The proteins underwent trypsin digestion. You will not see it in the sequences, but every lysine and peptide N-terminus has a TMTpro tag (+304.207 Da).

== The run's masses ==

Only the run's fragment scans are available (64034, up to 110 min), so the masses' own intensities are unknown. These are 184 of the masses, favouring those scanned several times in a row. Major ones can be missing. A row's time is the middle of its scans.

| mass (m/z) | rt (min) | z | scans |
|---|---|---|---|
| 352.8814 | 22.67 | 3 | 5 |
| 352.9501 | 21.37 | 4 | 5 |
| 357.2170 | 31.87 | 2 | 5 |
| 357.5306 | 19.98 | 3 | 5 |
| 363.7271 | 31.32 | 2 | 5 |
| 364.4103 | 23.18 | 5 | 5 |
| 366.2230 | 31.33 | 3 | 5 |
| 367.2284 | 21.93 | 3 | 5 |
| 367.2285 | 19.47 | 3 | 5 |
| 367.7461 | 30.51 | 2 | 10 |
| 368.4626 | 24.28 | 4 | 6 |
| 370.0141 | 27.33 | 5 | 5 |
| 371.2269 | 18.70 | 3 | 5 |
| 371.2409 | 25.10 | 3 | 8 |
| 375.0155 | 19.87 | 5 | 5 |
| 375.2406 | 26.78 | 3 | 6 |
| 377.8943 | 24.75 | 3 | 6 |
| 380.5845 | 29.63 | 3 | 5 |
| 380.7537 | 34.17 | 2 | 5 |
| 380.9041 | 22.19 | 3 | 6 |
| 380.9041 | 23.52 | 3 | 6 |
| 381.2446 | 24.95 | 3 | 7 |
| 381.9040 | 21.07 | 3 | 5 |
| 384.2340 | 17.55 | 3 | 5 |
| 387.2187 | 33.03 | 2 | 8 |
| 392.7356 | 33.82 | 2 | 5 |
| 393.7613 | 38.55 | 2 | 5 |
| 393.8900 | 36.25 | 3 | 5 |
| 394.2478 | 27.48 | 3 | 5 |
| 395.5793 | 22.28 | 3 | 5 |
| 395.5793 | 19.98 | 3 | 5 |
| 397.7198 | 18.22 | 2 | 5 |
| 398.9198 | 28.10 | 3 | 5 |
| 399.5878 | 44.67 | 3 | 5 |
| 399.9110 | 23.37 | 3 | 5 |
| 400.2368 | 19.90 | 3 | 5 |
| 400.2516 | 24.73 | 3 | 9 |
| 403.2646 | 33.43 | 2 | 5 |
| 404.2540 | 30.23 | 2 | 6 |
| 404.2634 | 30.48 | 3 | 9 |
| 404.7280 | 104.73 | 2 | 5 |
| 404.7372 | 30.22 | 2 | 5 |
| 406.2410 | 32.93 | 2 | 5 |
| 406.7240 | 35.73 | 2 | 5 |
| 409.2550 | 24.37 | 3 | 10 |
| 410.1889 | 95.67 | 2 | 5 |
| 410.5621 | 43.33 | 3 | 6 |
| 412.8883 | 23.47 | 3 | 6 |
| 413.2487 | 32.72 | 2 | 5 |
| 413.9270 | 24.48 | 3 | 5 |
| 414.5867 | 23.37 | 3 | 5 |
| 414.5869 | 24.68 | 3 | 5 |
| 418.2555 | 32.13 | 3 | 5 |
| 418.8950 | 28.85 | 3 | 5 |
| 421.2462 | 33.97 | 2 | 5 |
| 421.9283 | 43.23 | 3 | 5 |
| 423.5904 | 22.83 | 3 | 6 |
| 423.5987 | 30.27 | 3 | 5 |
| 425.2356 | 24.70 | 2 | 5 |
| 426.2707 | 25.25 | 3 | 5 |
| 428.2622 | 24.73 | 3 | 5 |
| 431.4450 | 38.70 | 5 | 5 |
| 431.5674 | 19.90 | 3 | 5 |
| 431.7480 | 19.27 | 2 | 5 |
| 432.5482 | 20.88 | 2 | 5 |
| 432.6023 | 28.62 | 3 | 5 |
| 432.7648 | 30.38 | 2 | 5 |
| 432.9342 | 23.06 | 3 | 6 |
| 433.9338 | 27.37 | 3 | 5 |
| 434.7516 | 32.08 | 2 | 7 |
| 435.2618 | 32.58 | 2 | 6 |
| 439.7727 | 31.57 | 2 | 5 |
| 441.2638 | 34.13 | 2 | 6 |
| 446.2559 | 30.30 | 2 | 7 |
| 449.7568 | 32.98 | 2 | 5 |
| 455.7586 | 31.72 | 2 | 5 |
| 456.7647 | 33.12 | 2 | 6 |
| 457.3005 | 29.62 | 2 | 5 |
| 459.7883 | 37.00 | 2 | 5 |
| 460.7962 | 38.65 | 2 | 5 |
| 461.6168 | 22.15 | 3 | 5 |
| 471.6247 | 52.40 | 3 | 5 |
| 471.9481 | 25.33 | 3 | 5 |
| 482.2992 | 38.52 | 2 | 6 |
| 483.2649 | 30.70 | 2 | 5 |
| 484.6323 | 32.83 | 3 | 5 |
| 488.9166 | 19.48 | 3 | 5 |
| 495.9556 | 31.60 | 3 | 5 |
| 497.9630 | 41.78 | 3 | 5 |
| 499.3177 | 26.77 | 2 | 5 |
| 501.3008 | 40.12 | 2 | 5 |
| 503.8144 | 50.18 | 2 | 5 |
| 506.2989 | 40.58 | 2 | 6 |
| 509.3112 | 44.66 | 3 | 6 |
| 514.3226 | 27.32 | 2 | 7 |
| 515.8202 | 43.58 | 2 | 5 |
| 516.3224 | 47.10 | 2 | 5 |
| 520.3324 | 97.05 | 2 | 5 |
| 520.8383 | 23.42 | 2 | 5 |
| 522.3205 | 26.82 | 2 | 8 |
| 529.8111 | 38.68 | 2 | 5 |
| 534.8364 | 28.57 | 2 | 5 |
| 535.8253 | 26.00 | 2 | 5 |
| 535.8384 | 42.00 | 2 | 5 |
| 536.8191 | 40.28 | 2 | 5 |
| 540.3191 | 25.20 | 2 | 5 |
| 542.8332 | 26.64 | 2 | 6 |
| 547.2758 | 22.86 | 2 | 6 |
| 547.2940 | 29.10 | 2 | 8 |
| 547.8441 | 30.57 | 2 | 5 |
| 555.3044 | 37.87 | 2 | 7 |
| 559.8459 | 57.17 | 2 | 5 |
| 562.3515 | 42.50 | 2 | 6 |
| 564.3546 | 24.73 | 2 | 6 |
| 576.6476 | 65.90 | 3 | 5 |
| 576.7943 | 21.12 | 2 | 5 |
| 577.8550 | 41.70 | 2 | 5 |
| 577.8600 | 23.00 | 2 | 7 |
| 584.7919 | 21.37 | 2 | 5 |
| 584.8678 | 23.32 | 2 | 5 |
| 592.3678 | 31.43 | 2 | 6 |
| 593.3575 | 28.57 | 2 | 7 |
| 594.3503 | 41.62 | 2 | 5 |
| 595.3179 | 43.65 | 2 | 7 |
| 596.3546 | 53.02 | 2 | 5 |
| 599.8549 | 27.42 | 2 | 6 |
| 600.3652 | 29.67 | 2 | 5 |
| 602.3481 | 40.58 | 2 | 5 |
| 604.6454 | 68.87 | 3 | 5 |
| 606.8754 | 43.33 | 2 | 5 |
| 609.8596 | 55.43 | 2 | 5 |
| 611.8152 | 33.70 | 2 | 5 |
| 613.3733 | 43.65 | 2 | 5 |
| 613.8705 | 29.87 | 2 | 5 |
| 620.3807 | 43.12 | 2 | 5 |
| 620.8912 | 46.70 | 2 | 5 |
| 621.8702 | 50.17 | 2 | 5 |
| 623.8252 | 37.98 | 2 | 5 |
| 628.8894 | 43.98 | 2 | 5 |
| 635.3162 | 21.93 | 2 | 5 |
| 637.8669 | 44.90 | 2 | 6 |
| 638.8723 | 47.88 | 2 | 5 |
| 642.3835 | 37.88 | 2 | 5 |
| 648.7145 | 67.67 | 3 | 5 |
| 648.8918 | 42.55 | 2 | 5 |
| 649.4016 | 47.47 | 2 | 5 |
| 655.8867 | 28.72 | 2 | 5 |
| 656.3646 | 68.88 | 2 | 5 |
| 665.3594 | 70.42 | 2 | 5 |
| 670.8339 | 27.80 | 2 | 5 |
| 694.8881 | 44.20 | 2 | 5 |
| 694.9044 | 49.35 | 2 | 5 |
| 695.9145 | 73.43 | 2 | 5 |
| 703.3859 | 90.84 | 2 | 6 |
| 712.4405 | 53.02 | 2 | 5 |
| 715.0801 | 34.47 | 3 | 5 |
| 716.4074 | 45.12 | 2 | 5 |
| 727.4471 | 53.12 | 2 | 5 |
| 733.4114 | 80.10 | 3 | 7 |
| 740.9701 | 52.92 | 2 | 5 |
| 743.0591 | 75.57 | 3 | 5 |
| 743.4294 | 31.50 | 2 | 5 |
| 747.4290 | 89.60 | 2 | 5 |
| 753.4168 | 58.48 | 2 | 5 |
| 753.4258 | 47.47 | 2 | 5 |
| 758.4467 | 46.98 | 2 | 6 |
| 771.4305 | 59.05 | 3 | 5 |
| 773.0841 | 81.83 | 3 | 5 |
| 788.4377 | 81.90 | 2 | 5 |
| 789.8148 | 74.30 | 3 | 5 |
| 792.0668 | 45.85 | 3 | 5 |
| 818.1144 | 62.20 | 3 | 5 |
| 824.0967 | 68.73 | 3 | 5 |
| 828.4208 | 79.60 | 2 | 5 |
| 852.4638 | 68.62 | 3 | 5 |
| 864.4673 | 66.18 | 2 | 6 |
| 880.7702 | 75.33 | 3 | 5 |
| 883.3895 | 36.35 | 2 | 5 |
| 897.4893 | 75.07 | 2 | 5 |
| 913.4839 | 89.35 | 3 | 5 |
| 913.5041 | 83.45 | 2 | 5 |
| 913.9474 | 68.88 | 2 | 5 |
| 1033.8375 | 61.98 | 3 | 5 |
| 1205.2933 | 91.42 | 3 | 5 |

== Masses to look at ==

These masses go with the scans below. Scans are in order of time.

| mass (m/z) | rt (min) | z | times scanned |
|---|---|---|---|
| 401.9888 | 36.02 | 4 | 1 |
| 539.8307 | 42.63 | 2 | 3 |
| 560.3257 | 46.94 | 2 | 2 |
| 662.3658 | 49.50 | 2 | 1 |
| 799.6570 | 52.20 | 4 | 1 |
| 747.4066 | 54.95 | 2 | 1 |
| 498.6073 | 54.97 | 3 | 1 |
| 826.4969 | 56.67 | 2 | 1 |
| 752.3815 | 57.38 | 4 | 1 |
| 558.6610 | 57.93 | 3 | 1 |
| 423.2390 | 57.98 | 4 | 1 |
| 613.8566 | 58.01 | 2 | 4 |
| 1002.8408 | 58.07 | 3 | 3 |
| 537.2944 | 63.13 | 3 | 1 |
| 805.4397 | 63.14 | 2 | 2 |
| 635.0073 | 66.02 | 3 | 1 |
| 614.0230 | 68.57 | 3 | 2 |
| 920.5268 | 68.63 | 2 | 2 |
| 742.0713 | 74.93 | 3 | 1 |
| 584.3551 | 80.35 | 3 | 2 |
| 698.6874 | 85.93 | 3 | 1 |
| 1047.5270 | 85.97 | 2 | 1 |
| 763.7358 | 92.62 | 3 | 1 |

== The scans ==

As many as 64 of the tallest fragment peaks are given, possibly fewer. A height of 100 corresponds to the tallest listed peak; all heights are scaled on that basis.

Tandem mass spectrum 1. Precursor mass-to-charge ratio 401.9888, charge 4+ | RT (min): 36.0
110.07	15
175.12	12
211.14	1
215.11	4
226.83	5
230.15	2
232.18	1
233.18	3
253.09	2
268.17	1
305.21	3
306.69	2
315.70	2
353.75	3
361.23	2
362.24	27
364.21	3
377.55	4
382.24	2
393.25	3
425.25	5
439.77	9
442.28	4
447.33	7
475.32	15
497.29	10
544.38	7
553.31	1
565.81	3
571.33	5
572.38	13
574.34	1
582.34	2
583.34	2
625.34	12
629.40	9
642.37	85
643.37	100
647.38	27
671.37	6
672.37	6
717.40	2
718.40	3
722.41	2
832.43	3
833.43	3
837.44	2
Proposed peptide: GIHN[Deamidated]GDKVR
Match probability: 0.99
Peak annotations:
  110.07 Imm-H
  175.12 y1
  305.21 tag ion
  306.69 b3²⁺
  353.75 y3²⁺
  362.24 b1
  364.21 b4²⁺
  377.55 y7³⁺
  439.77 y5²⁺
  447.33 a2
  475.32 b2
  497.29 y6²⁺
  565.81 y7²⁺

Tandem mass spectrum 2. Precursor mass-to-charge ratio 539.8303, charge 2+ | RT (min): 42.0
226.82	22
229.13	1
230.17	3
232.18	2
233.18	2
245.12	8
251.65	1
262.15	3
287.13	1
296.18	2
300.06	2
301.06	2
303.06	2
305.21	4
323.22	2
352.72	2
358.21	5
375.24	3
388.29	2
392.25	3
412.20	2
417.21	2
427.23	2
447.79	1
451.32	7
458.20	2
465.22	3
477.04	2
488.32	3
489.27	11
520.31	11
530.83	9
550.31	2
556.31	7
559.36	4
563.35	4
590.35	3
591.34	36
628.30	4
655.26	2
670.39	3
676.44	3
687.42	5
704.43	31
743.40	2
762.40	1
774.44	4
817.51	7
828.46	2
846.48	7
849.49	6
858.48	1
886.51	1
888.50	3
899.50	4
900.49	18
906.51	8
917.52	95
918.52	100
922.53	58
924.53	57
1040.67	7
Proposed peptide: SQAILSR
Match probability: 0.99
Peak annotations:
  245.12 y2-NH3
  262.15 y2
  305.21 tag ion
  358.21 y3-NH3
  375.24 y3
  392.25 b1
  488.32 y4
  520.31 b2
  530.83 parent-H2O²⁺
  559.36 y5
  563.35 a3
  591.34 b3
  670.39 y6-NH3
  676.44 a4
  687.42 y6
  704.43 b4
  817.51 b5

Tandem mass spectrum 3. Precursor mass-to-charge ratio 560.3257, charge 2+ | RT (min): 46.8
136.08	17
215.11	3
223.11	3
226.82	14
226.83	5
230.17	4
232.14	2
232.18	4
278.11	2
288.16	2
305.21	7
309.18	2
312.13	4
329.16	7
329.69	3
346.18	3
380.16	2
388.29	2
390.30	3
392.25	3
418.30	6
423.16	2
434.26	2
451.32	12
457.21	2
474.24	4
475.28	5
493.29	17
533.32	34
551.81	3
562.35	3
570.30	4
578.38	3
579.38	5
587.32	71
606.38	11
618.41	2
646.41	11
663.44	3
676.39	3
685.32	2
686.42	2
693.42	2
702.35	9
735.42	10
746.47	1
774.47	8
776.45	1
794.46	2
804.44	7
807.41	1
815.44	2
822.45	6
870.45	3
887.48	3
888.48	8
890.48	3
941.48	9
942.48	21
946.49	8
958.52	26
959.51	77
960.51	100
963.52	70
Proposed peptide: LDLQNGR
Match probability: 0.98
Peak annotations:
  215.11 y2-NH3
  232.14 y2
  305.21 tag ion
  329.16 y3-NH3
  346.18 y3
  390.30 a1
  418.30 b1
  457.21 y4-NH3
  474.24 y4
  533.32 b2
  551.81 parent-NH3²⁺
  570.30 y5-NH3
  587.32 y5
  618.41 a3
  646.41 b3
  702.35 y6
  746.47 a4
  774.47 b4

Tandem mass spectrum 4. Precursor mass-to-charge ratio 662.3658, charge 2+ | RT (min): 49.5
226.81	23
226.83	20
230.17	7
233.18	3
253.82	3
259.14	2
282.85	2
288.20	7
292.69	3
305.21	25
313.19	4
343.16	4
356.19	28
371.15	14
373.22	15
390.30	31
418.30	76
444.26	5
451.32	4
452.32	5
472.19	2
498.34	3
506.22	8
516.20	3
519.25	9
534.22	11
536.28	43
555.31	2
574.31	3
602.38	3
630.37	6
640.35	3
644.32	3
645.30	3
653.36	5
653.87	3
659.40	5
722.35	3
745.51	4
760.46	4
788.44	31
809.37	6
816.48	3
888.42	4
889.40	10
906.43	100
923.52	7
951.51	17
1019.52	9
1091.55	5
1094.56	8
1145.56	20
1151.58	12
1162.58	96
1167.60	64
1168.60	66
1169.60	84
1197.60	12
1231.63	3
Proposed peptide: LPSGEYPTR
Match probability: 0.99
Peak annotations:
  259.14 y2-NH3
  305.21 tag ion
  356.19 y3-NH3
  371.15 PSGE internal
  373.22 y3
  390.30 a1
  418.30 b1
  519.25 y4-NH3
  534.22 PSGEY internal
  536.28 y4
  602.38 b3
  653.36 parent-H2O²⁺
  659.40 b4
  722.35 y6
  788.44 b5
  809.37 y7
  888.42 y8-H2O
  889.40 y8-NH3
  906.43 y8
  923.52 a6
  951.51 b6

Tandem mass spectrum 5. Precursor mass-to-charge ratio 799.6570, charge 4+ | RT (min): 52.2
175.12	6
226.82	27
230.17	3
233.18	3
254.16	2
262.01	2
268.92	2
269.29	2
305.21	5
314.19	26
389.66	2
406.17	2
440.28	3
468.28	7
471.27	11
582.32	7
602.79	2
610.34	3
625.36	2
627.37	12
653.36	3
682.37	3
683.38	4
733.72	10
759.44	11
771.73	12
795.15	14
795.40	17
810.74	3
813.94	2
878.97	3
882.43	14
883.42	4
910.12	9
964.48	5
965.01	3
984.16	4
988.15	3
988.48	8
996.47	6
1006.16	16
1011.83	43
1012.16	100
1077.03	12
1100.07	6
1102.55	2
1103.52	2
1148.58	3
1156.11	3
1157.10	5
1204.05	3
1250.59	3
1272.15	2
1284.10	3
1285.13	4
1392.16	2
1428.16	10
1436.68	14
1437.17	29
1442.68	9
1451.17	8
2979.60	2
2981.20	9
Proposed peptide: YNANDNPTKQ[Deamidated]TAFSQYDRPQAR selected as M+1
Match probability: 0.85
Peak annotations:
  175.12 y1
  305.21 tag ion
  314.19 y5²⁺
  440.28 a1
  468.28 b1
  471.27 y4
  582.32 b2
  610.34 y5-NH3
  625.36 a3
  627.37 y5
  653.36 b3
  733.72 y16³⁺
  771.73 y17³⁺
  795.15 parent-NH3⁴⁺
  795.40 parent-NH3⁴⁺ 13C
  813.94 b9²⁺
  882.43 b5
  996.47 b6
  1100.07 y16²⁺
  1103.52 y9-NH3
  1148.58 y17-NH3²⁺
  1157.10 y17²⁺
  1250.59 y10-NH3

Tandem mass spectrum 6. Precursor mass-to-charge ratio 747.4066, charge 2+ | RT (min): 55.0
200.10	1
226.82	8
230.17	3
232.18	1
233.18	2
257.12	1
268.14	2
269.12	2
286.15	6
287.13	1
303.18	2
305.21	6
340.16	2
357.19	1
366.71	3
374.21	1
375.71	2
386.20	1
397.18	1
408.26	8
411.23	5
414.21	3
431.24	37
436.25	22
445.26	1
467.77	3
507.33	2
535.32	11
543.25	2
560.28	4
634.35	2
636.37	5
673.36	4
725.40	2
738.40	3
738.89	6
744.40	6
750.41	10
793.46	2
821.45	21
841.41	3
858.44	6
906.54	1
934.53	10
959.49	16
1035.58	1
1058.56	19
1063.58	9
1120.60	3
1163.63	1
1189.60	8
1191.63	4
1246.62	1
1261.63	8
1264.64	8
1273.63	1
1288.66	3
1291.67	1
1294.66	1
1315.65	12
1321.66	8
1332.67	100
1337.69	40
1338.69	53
Proposed peptide: MVTNAIEGAQR
Match probability: 0.99
Peak annotations:
  200.10 AQ internal
  257.12 GAQ internal
  269.12 TNA-H2O internal
  286.15 y2-NH3
  287.13 TNA internal
  303.18 y2
  305.21 tag ion
  357.19 y3-NH3
  374.21 y3
  386.20 VTNA internal
  408.26 a1
  414.21 y4-NH3
  431.24 y4
  436.25 b1
  507.33 a2
  535.32 b2
  543.25 y5-NH3
  560.28 y5
  636.37 b3
  673.36 y6
  738.40 parent-H2O²⁺
  738.89 parent-NH3²⁺
  744.40 y7
  750.41 b4
  793.46 a5
  821.45 b5
  841.41 y8-NH3
  858.44 y8
  906.54 a6
  934.53 b6
  959.49 y9
  1035.58 a7
  1058.56 y10
  1063.58 b7
  1120.60 b8
  1163.63 a9
  1191.63 b9

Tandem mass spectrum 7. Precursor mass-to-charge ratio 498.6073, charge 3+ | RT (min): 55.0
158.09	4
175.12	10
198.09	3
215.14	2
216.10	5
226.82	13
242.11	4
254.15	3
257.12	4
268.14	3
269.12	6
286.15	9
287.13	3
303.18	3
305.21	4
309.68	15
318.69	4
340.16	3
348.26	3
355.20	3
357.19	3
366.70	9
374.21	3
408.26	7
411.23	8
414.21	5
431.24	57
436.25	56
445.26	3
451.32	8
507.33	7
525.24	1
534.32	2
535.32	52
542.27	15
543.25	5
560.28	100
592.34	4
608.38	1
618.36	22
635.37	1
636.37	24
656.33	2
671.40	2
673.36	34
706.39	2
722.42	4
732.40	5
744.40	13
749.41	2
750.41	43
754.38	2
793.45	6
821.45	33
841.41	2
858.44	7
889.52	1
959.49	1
The same neutral mass as scan 6, at another charge and at about the same time. Recurring here: scan 6's y2, y3, y4, y5, y6, y7, y8 and y9.
Proposed peptide: MVTNAIEGAQR
Match probability: 0.99
Peak annotations:
  158.09 y1-NH3
  175.12 y1
  198.09 TN-H2O internal
  216.10 TN internal
  257.12 GAQ internal
  269.12 TNA-H2O internal
  286.15 y2-NH3
  287.13 TNA internal
  303.18 y2
  305.21 tag ion
  357.19 y3-NH3
  374.21 y3
  408.26 a1
  414.21 y4-NH3
  431.24 y4
  436.25 b1
  507.33 a2
  535.32 b2
  542.27 y5-H2O
  543.25 y5-NH3
  560.28 y5
  608.38 a3
  618.36 b3-H2O
  636.37 b3
  656.33 y6-NH3
  673.36 y6
  722.42 a4
  732.40 b4-H2O
  744.40 y7
  750.41 b4
  793.45 a5
  821.45 b5
  841.41 y8-NH3
  858.44 y8
  959.49 y9

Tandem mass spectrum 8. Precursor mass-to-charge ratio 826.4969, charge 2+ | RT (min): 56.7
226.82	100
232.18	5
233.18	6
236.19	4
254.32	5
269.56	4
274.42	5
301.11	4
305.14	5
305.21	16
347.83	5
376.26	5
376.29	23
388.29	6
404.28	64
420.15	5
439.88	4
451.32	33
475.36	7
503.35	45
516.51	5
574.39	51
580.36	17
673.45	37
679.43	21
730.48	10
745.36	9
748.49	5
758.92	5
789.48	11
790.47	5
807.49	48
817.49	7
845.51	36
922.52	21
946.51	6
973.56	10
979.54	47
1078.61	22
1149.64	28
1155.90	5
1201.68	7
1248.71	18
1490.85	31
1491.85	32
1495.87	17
Proposed peptide: VVAVGDQVEK
Match probability: 0.99
Peak annotations:
  301.11 GDQ internal
  305.21 tag ion
  376.29 a1
  404.28 b1
  451.32 y1
  475.36 a2
  503.35 b2
  574.39 b3
  580.36 y2
  673.45 b4
  679.43 y3
  730.48 b5
  789.48 y4-H2O
  790.47 y4-NH3
  807.49 y4
  817.49 parent-H2O²⁺
  845.51 b6
  922.52 y5
  973.56 b7
  979.54 y6
  1078.61 y7
  1149.64 y8
  1201.68 b9
  1248.71 y9

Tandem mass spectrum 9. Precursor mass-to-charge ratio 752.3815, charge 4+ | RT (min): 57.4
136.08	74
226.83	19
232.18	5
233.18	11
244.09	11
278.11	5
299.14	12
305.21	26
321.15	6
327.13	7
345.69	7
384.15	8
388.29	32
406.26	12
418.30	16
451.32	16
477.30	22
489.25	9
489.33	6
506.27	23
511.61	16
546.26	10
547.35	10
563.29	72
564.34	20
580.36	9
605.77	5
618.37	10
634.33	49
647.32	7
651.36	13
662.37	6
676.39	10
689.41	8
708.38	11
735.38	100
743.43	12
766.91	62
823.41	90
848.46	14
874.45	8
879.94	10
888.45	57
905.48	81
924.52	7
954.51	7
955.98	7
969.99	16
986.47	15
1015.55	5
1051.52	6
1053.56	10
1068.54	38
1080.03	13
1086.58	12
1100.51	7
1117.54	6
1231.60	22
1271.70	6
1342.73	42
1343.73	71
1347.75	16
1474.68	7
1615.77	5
Proposed peptide: TASSGDYNKN[Deamidated]QYYGITAGPAYR
Match probability: 0.50
Competing matches: TASSGDYNKNQ[Deamidated]YYGITAGPAYR 0.50
These differ only in where the modification sits.
Peak annotations for the first candidate:
  136.08 Imm-Y
  244.09 N[Deamidated]Q internal
  278.11 YN internal
  299.14 YY-CO internal
  305.21 tag ion
  321.15 y2-NH3
  327.13 YY internal
  384.15 YYG internal
  406.26 b1
  477.30 b2
  489.25 y4-NH3
  506.27 y4
  546.26 y5-NH3
  547.35 NK internal
  563.29 y5
  634.33 y6
  651.36 b4
  662.37 NKN[Deamidated] internal
  676.39 KN[Deamidated]Q internal
  708.38 b5
  735.38 y7
  766.91 b9²⁺
  823.41 b6
  848.46 y8
  879.94 b11-NH3²⁺
  888.45 b11²⁺
  905.48 y9
  969.99 b12²⁺
  986.47 b7
  1051.52 b13²⁺
  1068.54 y10
  1080.03 b14²⁺
  1100.51 b8
  1231.60 y11
  1474.68 y13

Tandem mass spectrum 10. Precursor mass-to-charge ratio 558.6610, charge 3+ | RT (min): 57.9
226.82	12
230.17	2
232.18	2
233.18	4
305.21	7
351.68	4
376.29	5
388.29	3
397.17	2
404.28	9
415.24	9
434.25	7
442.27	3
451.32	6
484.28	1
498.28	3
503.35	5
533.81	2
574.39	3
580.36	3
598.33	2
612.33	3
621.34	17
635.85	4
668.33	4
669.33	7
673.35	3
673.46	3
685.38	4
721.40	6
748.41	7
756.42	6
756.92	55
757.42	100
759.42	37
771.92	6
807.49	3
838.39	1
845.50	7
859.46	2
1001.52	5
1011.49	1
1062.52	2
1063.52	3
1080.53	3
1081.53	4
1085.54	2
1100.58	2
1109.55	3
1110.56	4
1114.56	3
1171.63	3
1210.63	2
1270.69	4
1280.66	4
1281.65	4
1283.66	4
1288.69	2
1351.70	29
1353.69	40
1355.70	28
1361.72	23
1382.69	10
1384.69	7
Proposed peptide: VVAVGDQVEK + a sodium ion in place of a proton (+21.982 Da) (site open)
Match probability: 0.40
Peak annotations:
  305.21 tag ion
  376.29 a1
  404.28 b1
  451.32 y1
  503.35 b2
  574.39 b3
  580.36 y2
  635.85 y9²⁺
  673.46 b4
  807.49 y4
  1001.52 y6
  1100.58 y7
  1171.63 y8
  1270.69 y9

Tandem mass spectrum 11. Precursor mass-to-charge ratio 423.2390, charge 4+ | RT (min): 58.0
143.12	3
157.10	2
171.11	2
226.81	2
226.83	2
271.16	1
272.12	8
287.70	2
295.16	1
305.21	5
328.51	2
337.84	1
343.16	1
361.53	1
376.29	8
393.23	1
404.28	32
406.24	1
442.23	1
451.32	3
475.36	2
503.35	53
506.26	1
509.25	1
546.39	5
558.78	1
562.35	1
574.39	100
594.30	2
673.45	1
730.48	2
Relative to scan 8, the neutral mass is about 37.95 Da heavier. Shared peaks include that scan's b1, b2, b3, b4, b5 and y1.
Proposed peptide: VVAVGDQVEK and a calcium ion in place of two protons (+37.947 Da), position not fixed by the fragments
Match probability: 0.90
Peak annotations:
  143.12 VA-CO internal
  157.10 VG internal
  171.11 VA internal
  305.21 tag ion
  376.29 a1
  404.28 b1
  451.32 y1
  475.36 a2
  503.35 b2
  509.25 y6²⁺
  546.39 a3
  558.78 y7²⁺
  562.35 y2-H2O
  574.39 b3
  594.30 y8²⁺
  673.45 b4
  730.48 b5

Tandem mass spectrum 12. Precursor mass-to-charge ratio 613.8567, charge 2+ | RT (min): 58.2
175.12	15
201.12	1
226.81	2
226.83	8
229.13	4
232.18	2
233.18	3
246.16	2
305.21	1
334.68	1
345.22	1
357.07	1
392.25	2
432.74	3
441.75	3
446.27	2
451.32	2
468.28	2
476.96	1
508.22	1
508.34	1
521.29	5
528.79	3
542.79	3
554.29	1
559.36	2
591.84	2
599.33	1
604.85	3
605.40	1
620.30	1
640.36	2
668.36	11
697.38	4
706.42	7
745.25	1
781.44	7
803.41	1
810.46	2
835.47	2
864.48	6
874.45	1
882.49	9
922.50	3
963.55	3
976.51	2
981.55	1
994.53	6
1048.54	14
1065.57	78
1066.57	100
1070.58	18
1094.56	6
Proposed peptide: SEFITVAR
Match probability: 0.99
Peak annotations:
  175.12 y1
  229.13 y2-NH3
  246.16 y2
  305.21 tag ion
  345.22 y3
  392.25 b1
  446.27 y4
  521.29 b2
  559.36 y5
  604.85 parent-H2O²⁺
  640.36 a3
  668.36 b3
  706.42 y6
  781.44 b4
  835.47 y7
  864.48 b5-H2O
  882.49 b5
  963.55 b6-H2O
  981.55 b6

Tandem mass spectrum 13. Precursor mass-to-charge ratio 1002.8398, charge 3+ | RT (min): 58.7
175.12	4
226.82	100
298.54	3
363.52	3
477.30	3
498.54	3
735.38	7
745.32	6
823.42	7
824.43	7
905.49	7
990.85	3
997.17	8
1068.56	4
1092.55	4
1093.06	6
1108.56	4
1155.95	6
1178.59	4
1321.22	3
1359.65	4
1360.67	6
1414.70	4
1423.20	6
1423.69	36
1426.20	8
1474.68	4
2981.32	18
Proposed peptide: TASSGDYNKN[Deamidated]QYYGITAGPAYR
Match probability: 0.75
Competing matches: TASSGDYN[Deamidated]KNQYYGITAGPAYR 0.10
These differ only in where the modification sits.
Peak annotations for the first candidate:
  175.12 y1
  477.30 b2
  735.38 y7
  823.42 b6
  824.43 b10²⁺
  905.49 y9
  997.17 parent-NH3³⁺
  1068.56 y10
  1092.55 y16²⁺
  1093.06 y16²⁺ 13C
  1178.59 y18²⁺
  1359.65 y12
  1474.68 y13

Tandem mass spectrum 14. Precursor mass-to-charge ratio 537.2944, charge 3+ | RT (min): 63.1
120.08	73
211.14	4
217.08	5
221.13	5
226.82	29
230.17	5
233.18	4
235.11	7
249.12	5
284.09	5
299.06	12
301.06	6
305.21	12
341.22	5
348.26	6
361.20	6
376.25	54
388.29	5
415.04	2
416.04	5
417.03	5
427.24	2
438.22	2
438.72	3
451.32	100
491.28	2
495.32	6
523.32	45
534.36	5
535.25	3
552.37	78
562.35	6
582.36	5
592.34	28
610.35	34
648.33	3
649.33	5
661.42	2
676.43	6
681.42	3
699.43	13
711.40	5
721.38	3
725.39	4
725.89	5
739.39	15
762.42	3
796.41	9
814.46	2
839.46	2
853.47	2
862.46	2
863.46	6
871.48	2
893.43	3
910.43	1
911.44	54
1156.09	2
Proposed peptide: AFSEGDFTK
Match probability: 0.99
Peak annotations:
  120.08 Imm-F
  217.08 SE internal
  221.13 FT-CO internal
  235.11 FS internal
  249.12 FT internal
  305.21 tag ion
  341.22 y3-H2O²⁺
  348.26 a1
  376.25 b1
  427.24 y5-H2O²⁺
  451.32 y1
  495.32 a2
  523.32 b2
  534.36 y2-H2O
  552.37 y2
  582.36 a3
  592.34 b3-H2O
  610.35 b3
  681.42 y3-H2O
  699.43 y3
  711.40 a4
  721.38 b4-H2O
  739.39 b4
  796.41 b5
  814.46 y4
  853.47 y5-H2O
  871.48 y5
  893.43 b6-H2O
  911.44 b6

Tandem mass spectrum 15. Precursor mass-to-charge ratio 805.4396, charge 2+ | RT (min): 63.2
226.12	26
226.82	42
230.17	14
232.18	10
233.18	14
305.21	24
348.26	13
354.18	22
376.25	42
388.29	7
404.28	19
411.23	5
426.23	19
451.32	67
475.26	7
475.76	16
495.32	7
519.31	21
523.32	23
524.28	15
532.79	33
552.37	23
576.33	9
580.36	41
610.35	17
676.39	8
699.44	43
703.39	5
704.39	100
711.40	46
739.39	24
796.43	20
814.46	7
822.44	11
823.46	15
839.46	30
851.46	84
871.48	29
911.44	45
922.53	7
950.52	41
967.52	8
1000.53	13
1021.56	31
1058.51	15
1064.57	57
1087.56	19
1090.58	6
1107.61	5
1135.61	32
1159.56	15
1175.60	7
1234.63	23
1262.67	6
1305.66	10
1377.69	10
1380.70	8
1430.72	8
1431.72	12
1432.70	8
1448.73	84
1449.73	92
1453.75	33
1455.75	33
The same neutral mass as scan 14, at another charge and at about the same time. Shared peaks include that scan's b3, b4, b6, y1, y2, y3, y4 and y5.
Proposed peptide: AFSEGDFTK
Match probability: 0.99
Peak annotations:
  305.21 tag ion
  348.26 a1
  376.25 b1
  451.32 y1
  495.32 a2
  523.32 b2
  552.37 y2
  610.35 b3
  699.44 y3
  711.40 a4
  739.39 b4
  814.46 y4
  871.48 y5
  911.44 b6
  1000.53 y6
  1058.51 b7
  1087.56 y7
  1159.56 b8
  1234.63 y8
Another precursor seems to contribute: VDGQFVANPTPQQM[Oxidation]EK (3+), giving b2 519.31, b3 576.33, y2 580.36, b4 704.39, b5 851.46, b6 950.52, b7 1021.56, b8 1135.61

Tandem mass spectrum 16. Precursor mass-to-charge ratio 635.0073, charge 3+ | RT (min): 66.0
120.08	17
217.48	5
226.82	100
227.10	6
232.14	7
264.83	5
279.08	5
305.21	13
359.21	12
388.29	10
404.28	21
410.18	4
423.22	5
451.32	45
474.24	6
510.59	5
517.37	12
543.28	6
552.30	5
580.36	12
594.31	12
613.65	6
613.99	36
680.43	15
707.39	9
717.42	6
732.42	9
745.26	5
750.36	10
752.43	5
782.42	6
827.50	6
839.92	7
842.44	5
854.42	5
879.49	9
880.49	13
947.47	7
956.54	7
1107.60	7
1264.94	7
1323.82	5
Proposed peptide: VLYFEN[Deamidated]DHEK
Match probability: 0.90
Peak annotations:
  120.08 Imm-F
  305.21 tag ion
  359.21 y3²⁺
  404.28 b1
  451.32 y1
  474.24 y5²⁺
  517.37 b2
  580.36 y2
  680.43 b3
  717.42 y3
  827.50 b4
  947.47 y5
  956.54 b5

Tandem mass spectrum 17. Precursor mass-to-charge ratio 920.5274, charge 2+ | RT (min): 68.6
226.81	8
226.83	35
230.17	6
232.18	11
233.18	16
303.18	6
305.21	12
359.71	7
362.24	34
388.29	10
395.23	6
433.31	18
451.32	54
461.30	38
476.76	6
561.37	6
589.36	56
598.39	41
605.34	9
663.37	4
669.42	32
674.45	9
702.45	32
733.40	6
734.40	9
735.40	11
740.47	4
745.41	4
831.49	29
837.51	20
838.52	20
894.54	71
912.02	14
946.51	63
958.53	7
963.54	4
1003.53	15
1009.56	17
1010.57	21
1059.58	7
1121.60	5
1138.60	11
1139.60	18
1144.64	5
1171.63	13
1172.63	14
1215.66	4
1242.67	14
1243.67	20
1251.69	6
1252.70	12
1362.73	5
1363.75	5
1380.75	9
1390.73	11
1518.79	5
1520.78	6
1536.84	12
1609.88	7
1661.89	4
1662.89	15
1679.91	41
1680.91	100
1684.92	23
Proposed peptide: GVQLEDGPAAFK
Match probability: 0.99
Peak annotations:
  305.21 tag ion
  362.24 b1
  433.31 a2
  451.32 y1
  461.30 b2
  561.37 a3
  589.36 b3
  598.39 y2
  669.42 y3
  674.45 a4
  702.45 b4
  740.47 y4
  831.49 b5
  837.51 y5
  838.52 y5 13C
  894.54 y6
  912.02 parent-NH3²⁺
  946.51 b6
  1003.53 b7
  1009.56 y7
  1010.57 y7 13C
  1138.60 y8
  1171.63 b9
  1172.63 b9 13C
  1242.67 b10
  1243.67 b10 13C
  1251.69 y9
  1362.73 y10-NH3

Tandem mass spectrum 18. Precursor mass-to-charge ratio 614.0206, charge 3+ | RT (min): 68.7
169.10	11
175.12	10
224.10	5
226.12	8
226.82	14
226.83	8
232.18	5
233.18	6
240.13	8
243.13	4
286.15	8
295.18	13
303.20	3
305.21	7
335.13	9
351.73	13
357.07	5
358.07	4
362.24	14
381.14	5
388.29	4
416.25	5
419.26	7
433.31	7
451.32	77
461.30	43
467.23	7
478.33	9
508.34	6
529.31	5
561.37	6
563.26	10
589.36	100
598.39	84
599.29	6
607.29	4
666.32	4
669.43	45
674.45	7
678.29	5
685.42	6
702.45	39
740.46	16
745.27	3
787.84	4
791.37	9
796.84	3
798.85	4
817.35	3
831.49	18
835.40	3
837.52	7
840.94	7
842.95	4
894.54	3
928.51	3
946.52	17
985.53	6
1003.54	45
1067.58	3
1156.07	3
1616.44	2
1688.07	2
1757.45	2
Same neutral mass as scan 17, at another charge and at about the same time. The peaks in common include that scan's b6, b7, y1, y2, y3, y4, y5 and y6.
Proposed peptide: GVQLEDGPAAFK
Match probability: 0.99
Peak annotations:
  169.10 PA internal
  226.12 GPA internal
  240.13 PAA internal
  243.13 LE internal
  305.21 tag ion
  362.24 b1
  419.26 y5²⁺
  433.31 a2
  451.32 y1
  461.30 b2
  561.37 a3
  589.36 b3
  598.39 y2
  669.43 y3
  674.45 a4
  685.42 b4-NH3
  702.45 b4
  740.46 y4
  831.49 b5
  837.52 y5
  894.54 y6
  928.51 b6-H2O
  946.52 b6
  985.53 b7-H2O
  1003.54 b7

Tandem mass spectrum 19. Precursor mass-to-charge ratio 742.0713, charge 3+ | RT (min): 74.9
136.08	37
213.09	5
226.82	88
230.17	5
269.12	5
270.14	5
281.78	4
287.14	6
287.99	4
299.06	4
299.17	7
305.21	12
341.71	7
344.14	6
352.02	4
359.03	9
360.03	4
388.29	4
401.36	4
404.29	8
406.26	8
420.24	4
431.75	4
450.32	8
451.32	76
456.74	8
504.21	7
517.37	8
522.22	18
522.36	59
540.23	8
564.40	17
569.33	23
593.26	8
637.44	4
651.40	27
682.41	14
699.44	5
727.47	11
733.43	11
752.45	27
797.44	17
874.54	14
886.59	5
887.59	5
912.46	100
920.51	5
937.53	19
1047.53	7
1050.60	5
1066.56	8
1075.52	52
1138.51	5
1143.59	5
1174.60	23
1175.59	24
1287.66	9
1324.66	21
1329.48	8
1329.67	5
Proposed peptide: TYLDDYVIGQTQ[Deamidated]AK
Match probability: 0.99
Peak annotations:
  136.08 Imm-Y
  269.12 GQT-H2O internal
  287.14 GQT internal
  299.17 IGQ internal
  305.21 tag ion
  344.14 LDD internal
  406.26 b1
  431.75 y5-H2O²⁺
  451.32 y1
  522.36 y2
  569.33 b2
  651.40 y3
  682.41 b3
  752.45 y4
  797.44 b4
  912.46 b5
  937.53 y6
  1047.53 a6
  1050.60 y7
  1075.52 b6
  1174.60 b7
  1175.59 b7 13C

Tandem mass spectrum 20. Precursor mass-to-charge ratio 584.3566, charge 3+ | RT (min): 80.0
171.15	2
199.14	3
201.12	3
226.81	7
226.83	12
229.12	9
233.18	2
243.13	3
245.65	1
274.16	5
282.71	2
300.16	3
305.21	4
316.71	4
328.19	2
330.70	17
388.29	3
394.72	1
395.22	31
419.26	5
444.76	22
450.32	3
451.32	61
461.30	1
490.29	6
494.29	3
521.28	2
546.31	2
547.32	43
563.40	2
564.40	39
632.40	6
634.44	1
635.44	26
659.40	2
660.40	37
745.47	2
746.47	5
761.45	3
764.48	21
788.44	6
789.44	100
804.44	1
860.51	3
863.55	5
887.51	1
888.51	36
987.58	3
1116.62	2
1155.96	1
Proposed peptide: NAGIEVVEALK
Match probability: 0.99
Peak annotations:
  171.15 VV-CO internal
  199.14 VV internal
  201.12 EV-CO internal
  229.12 EV internal
  243.13 IE internal
  282.71 y2²⁺
  300.16 GIE internal
  305.21 tag ion
  328.19 EVV internal
  419.26 b1
  451.32 y1
  490.29 b2
  547.32 b3
  564.40 y2
  632.40 a4
  635.44 y3
  660.40 b4
  746.47 y4-H2O
  761.45 a5
  764.48 y4
  789.44 b5
  860.51 a6
  863.55 y5
  888.51 b6
  987.58 b7
  1116.62 b8

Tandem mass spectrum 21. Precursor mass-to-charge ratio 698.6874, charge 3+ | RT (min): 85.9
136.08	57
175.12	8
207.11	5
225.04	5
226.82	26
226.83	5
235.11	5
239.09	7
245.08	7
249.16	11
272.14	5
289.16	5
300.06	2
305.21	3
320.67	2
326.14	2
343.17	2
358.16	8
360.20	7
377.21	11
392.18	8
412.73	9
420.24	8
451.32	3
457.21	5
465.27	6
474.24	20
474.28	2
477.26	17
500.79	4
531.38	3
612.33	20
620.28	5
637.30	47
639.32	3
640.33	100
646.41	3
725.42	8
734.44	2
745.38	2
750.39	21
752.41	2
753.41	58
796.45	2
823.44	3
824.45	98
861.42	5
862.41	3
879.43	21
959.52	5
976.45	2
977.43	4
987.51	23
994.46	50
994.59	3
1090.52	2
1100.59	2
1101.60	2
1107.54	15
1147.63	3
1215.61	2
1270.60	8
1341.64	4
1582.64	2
Proposed peptide: DGYIAYIDELYNANR
Match probability: 0.99
Peak annotations:
  136.08 Imm-Y
  175.12 y1
  207.11 AY-CO internal
  235.11 AY internal
  245.08 DE internal
  272.14 y2-NH3
  289.16 y2
  305.21 tag ion
  343.17 y3-NH3
  358.16 IDE internal
  360.20 y3
  392.18 YID internal
  420.24 b1
  457.21 y4-NH3
  474.24 y4
  477.26 b2
  612.33 a3
  620.28 y5-NH3
  637.30 y5
  640.33 b3
  725.42 a4
  750.39 y6
  753.41 b4
  796.45 a5
  824.45 b5
  861.42 y7-H2O
  862.41 y7-NH3
  879.43 y7
  959.52 a6
  976.45 y8-H2O
  977.43 y8-NH3
  987.51 b6
  994.46 y8
  1090.52 y9-NH3
  1100.59 b7
  1101.60 b7 13C
  1107.54 y9
  1215.61 b8
  1270.60 y10
  1341.64 y11

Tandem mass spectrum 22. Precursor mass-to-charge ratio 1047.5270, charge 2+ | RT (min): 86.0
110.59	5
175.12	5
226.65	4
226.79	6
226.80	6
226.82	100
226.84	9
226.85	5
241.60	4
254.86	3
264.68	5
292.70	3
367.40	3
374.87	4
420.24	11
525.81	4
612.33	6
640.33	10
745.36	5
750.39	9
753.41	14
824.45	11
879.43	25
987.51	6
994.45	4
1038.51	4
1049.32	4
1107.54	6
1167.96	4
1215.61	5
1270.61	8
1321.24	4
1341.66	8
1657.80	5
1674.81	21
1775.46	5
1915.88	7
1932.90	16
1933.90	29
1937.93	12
Same neutral mass as scan 21, in a different charge state and at about the same time. Recurring here: that scan's b6, b8, y1, y6, y7, y8, y9 and y10.
Proposed peptide: DGYIAYIDELYNANR
Match probability: 0.99
Peak annotations:
  175.12 y1
  420.24 b1
  612.33 a3
  640.33 b3
  750.39 y6
  753.41 b4
  824.45 b5
  879.43 y7
  987.51 b6
  994.45 y8
  1038.51 parent-H2O²⁺
  1107.54 y9
  1215.61 b8
  1270.61 y10
  1674.81 y14

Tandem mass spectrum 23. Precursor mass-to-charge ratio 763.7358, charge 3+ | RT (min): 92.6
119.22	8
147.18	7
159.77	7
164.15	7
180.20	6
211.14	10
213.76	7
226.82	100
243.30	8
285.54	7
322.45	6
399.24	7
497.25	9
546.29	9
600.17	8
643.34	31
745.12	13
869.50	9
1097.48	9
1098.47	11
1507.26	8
Proposed peptide: none found

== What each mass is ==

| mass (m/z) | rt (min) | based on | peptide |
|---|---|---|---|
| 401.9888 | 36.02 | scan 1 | GIHN[Deamidated]GDKVR |
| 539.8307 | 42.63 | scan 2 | SQAILSR |
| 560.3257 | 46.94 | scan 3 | LDLQNGR |
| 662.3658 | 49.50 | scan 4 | LPSGEYPTR |
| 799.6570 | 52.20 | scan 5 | YNANDNPTKQ[Deamidated]TAFSQYDRPQAR selected as M+1 |
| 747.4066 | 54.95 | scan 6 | MVTNAIEGAQR |
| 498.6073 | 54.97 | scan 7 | MVTNAIEGAQR |
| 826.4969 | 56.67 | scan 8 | VVAVGDQVEK |
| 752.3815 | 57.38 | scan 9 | TASSGDYNKN[Deamidated]QYYGITAGPAYR (site uncertain) |
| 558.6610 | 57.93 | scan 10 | VVAVGDQVEK, carrying a sodium ion in place of a proton (+21.982 Da) at an undetermined site (only a guess) |
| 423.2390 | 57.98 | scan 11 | VVAVGDQVEK with a calcium ion in place of two protons (+37.947 Da) (unlocalised) |
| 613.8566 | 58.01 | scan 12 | SEFITVAR |
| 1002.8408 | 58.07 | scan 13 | TASSGDYNKN[Deamidated]QYYGITAGPAYR (site uncertain) |
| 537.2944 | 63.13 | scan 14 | AFSEGDFTK |
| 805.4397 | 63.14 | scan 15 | AFSEGDFTK |
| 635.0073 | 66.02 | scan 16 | VLYFEN[Deamidated]DHEK |
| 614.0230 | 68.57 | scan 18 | GVQLEDGPAAFK |
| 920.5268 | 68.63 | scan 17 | GVQLEDGPAAFK |
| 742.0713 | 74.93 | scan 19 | TYLDDYVIGQTQ[Deamidated]AK |
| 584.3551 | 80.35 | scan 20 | NAGIEVVEALK |
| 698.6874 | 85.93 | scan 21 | DGYIAYIDELYNANR |
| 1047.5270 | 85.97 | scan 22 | DGYIAYIDELYNANR |
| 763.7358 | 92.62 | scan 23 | not assigned |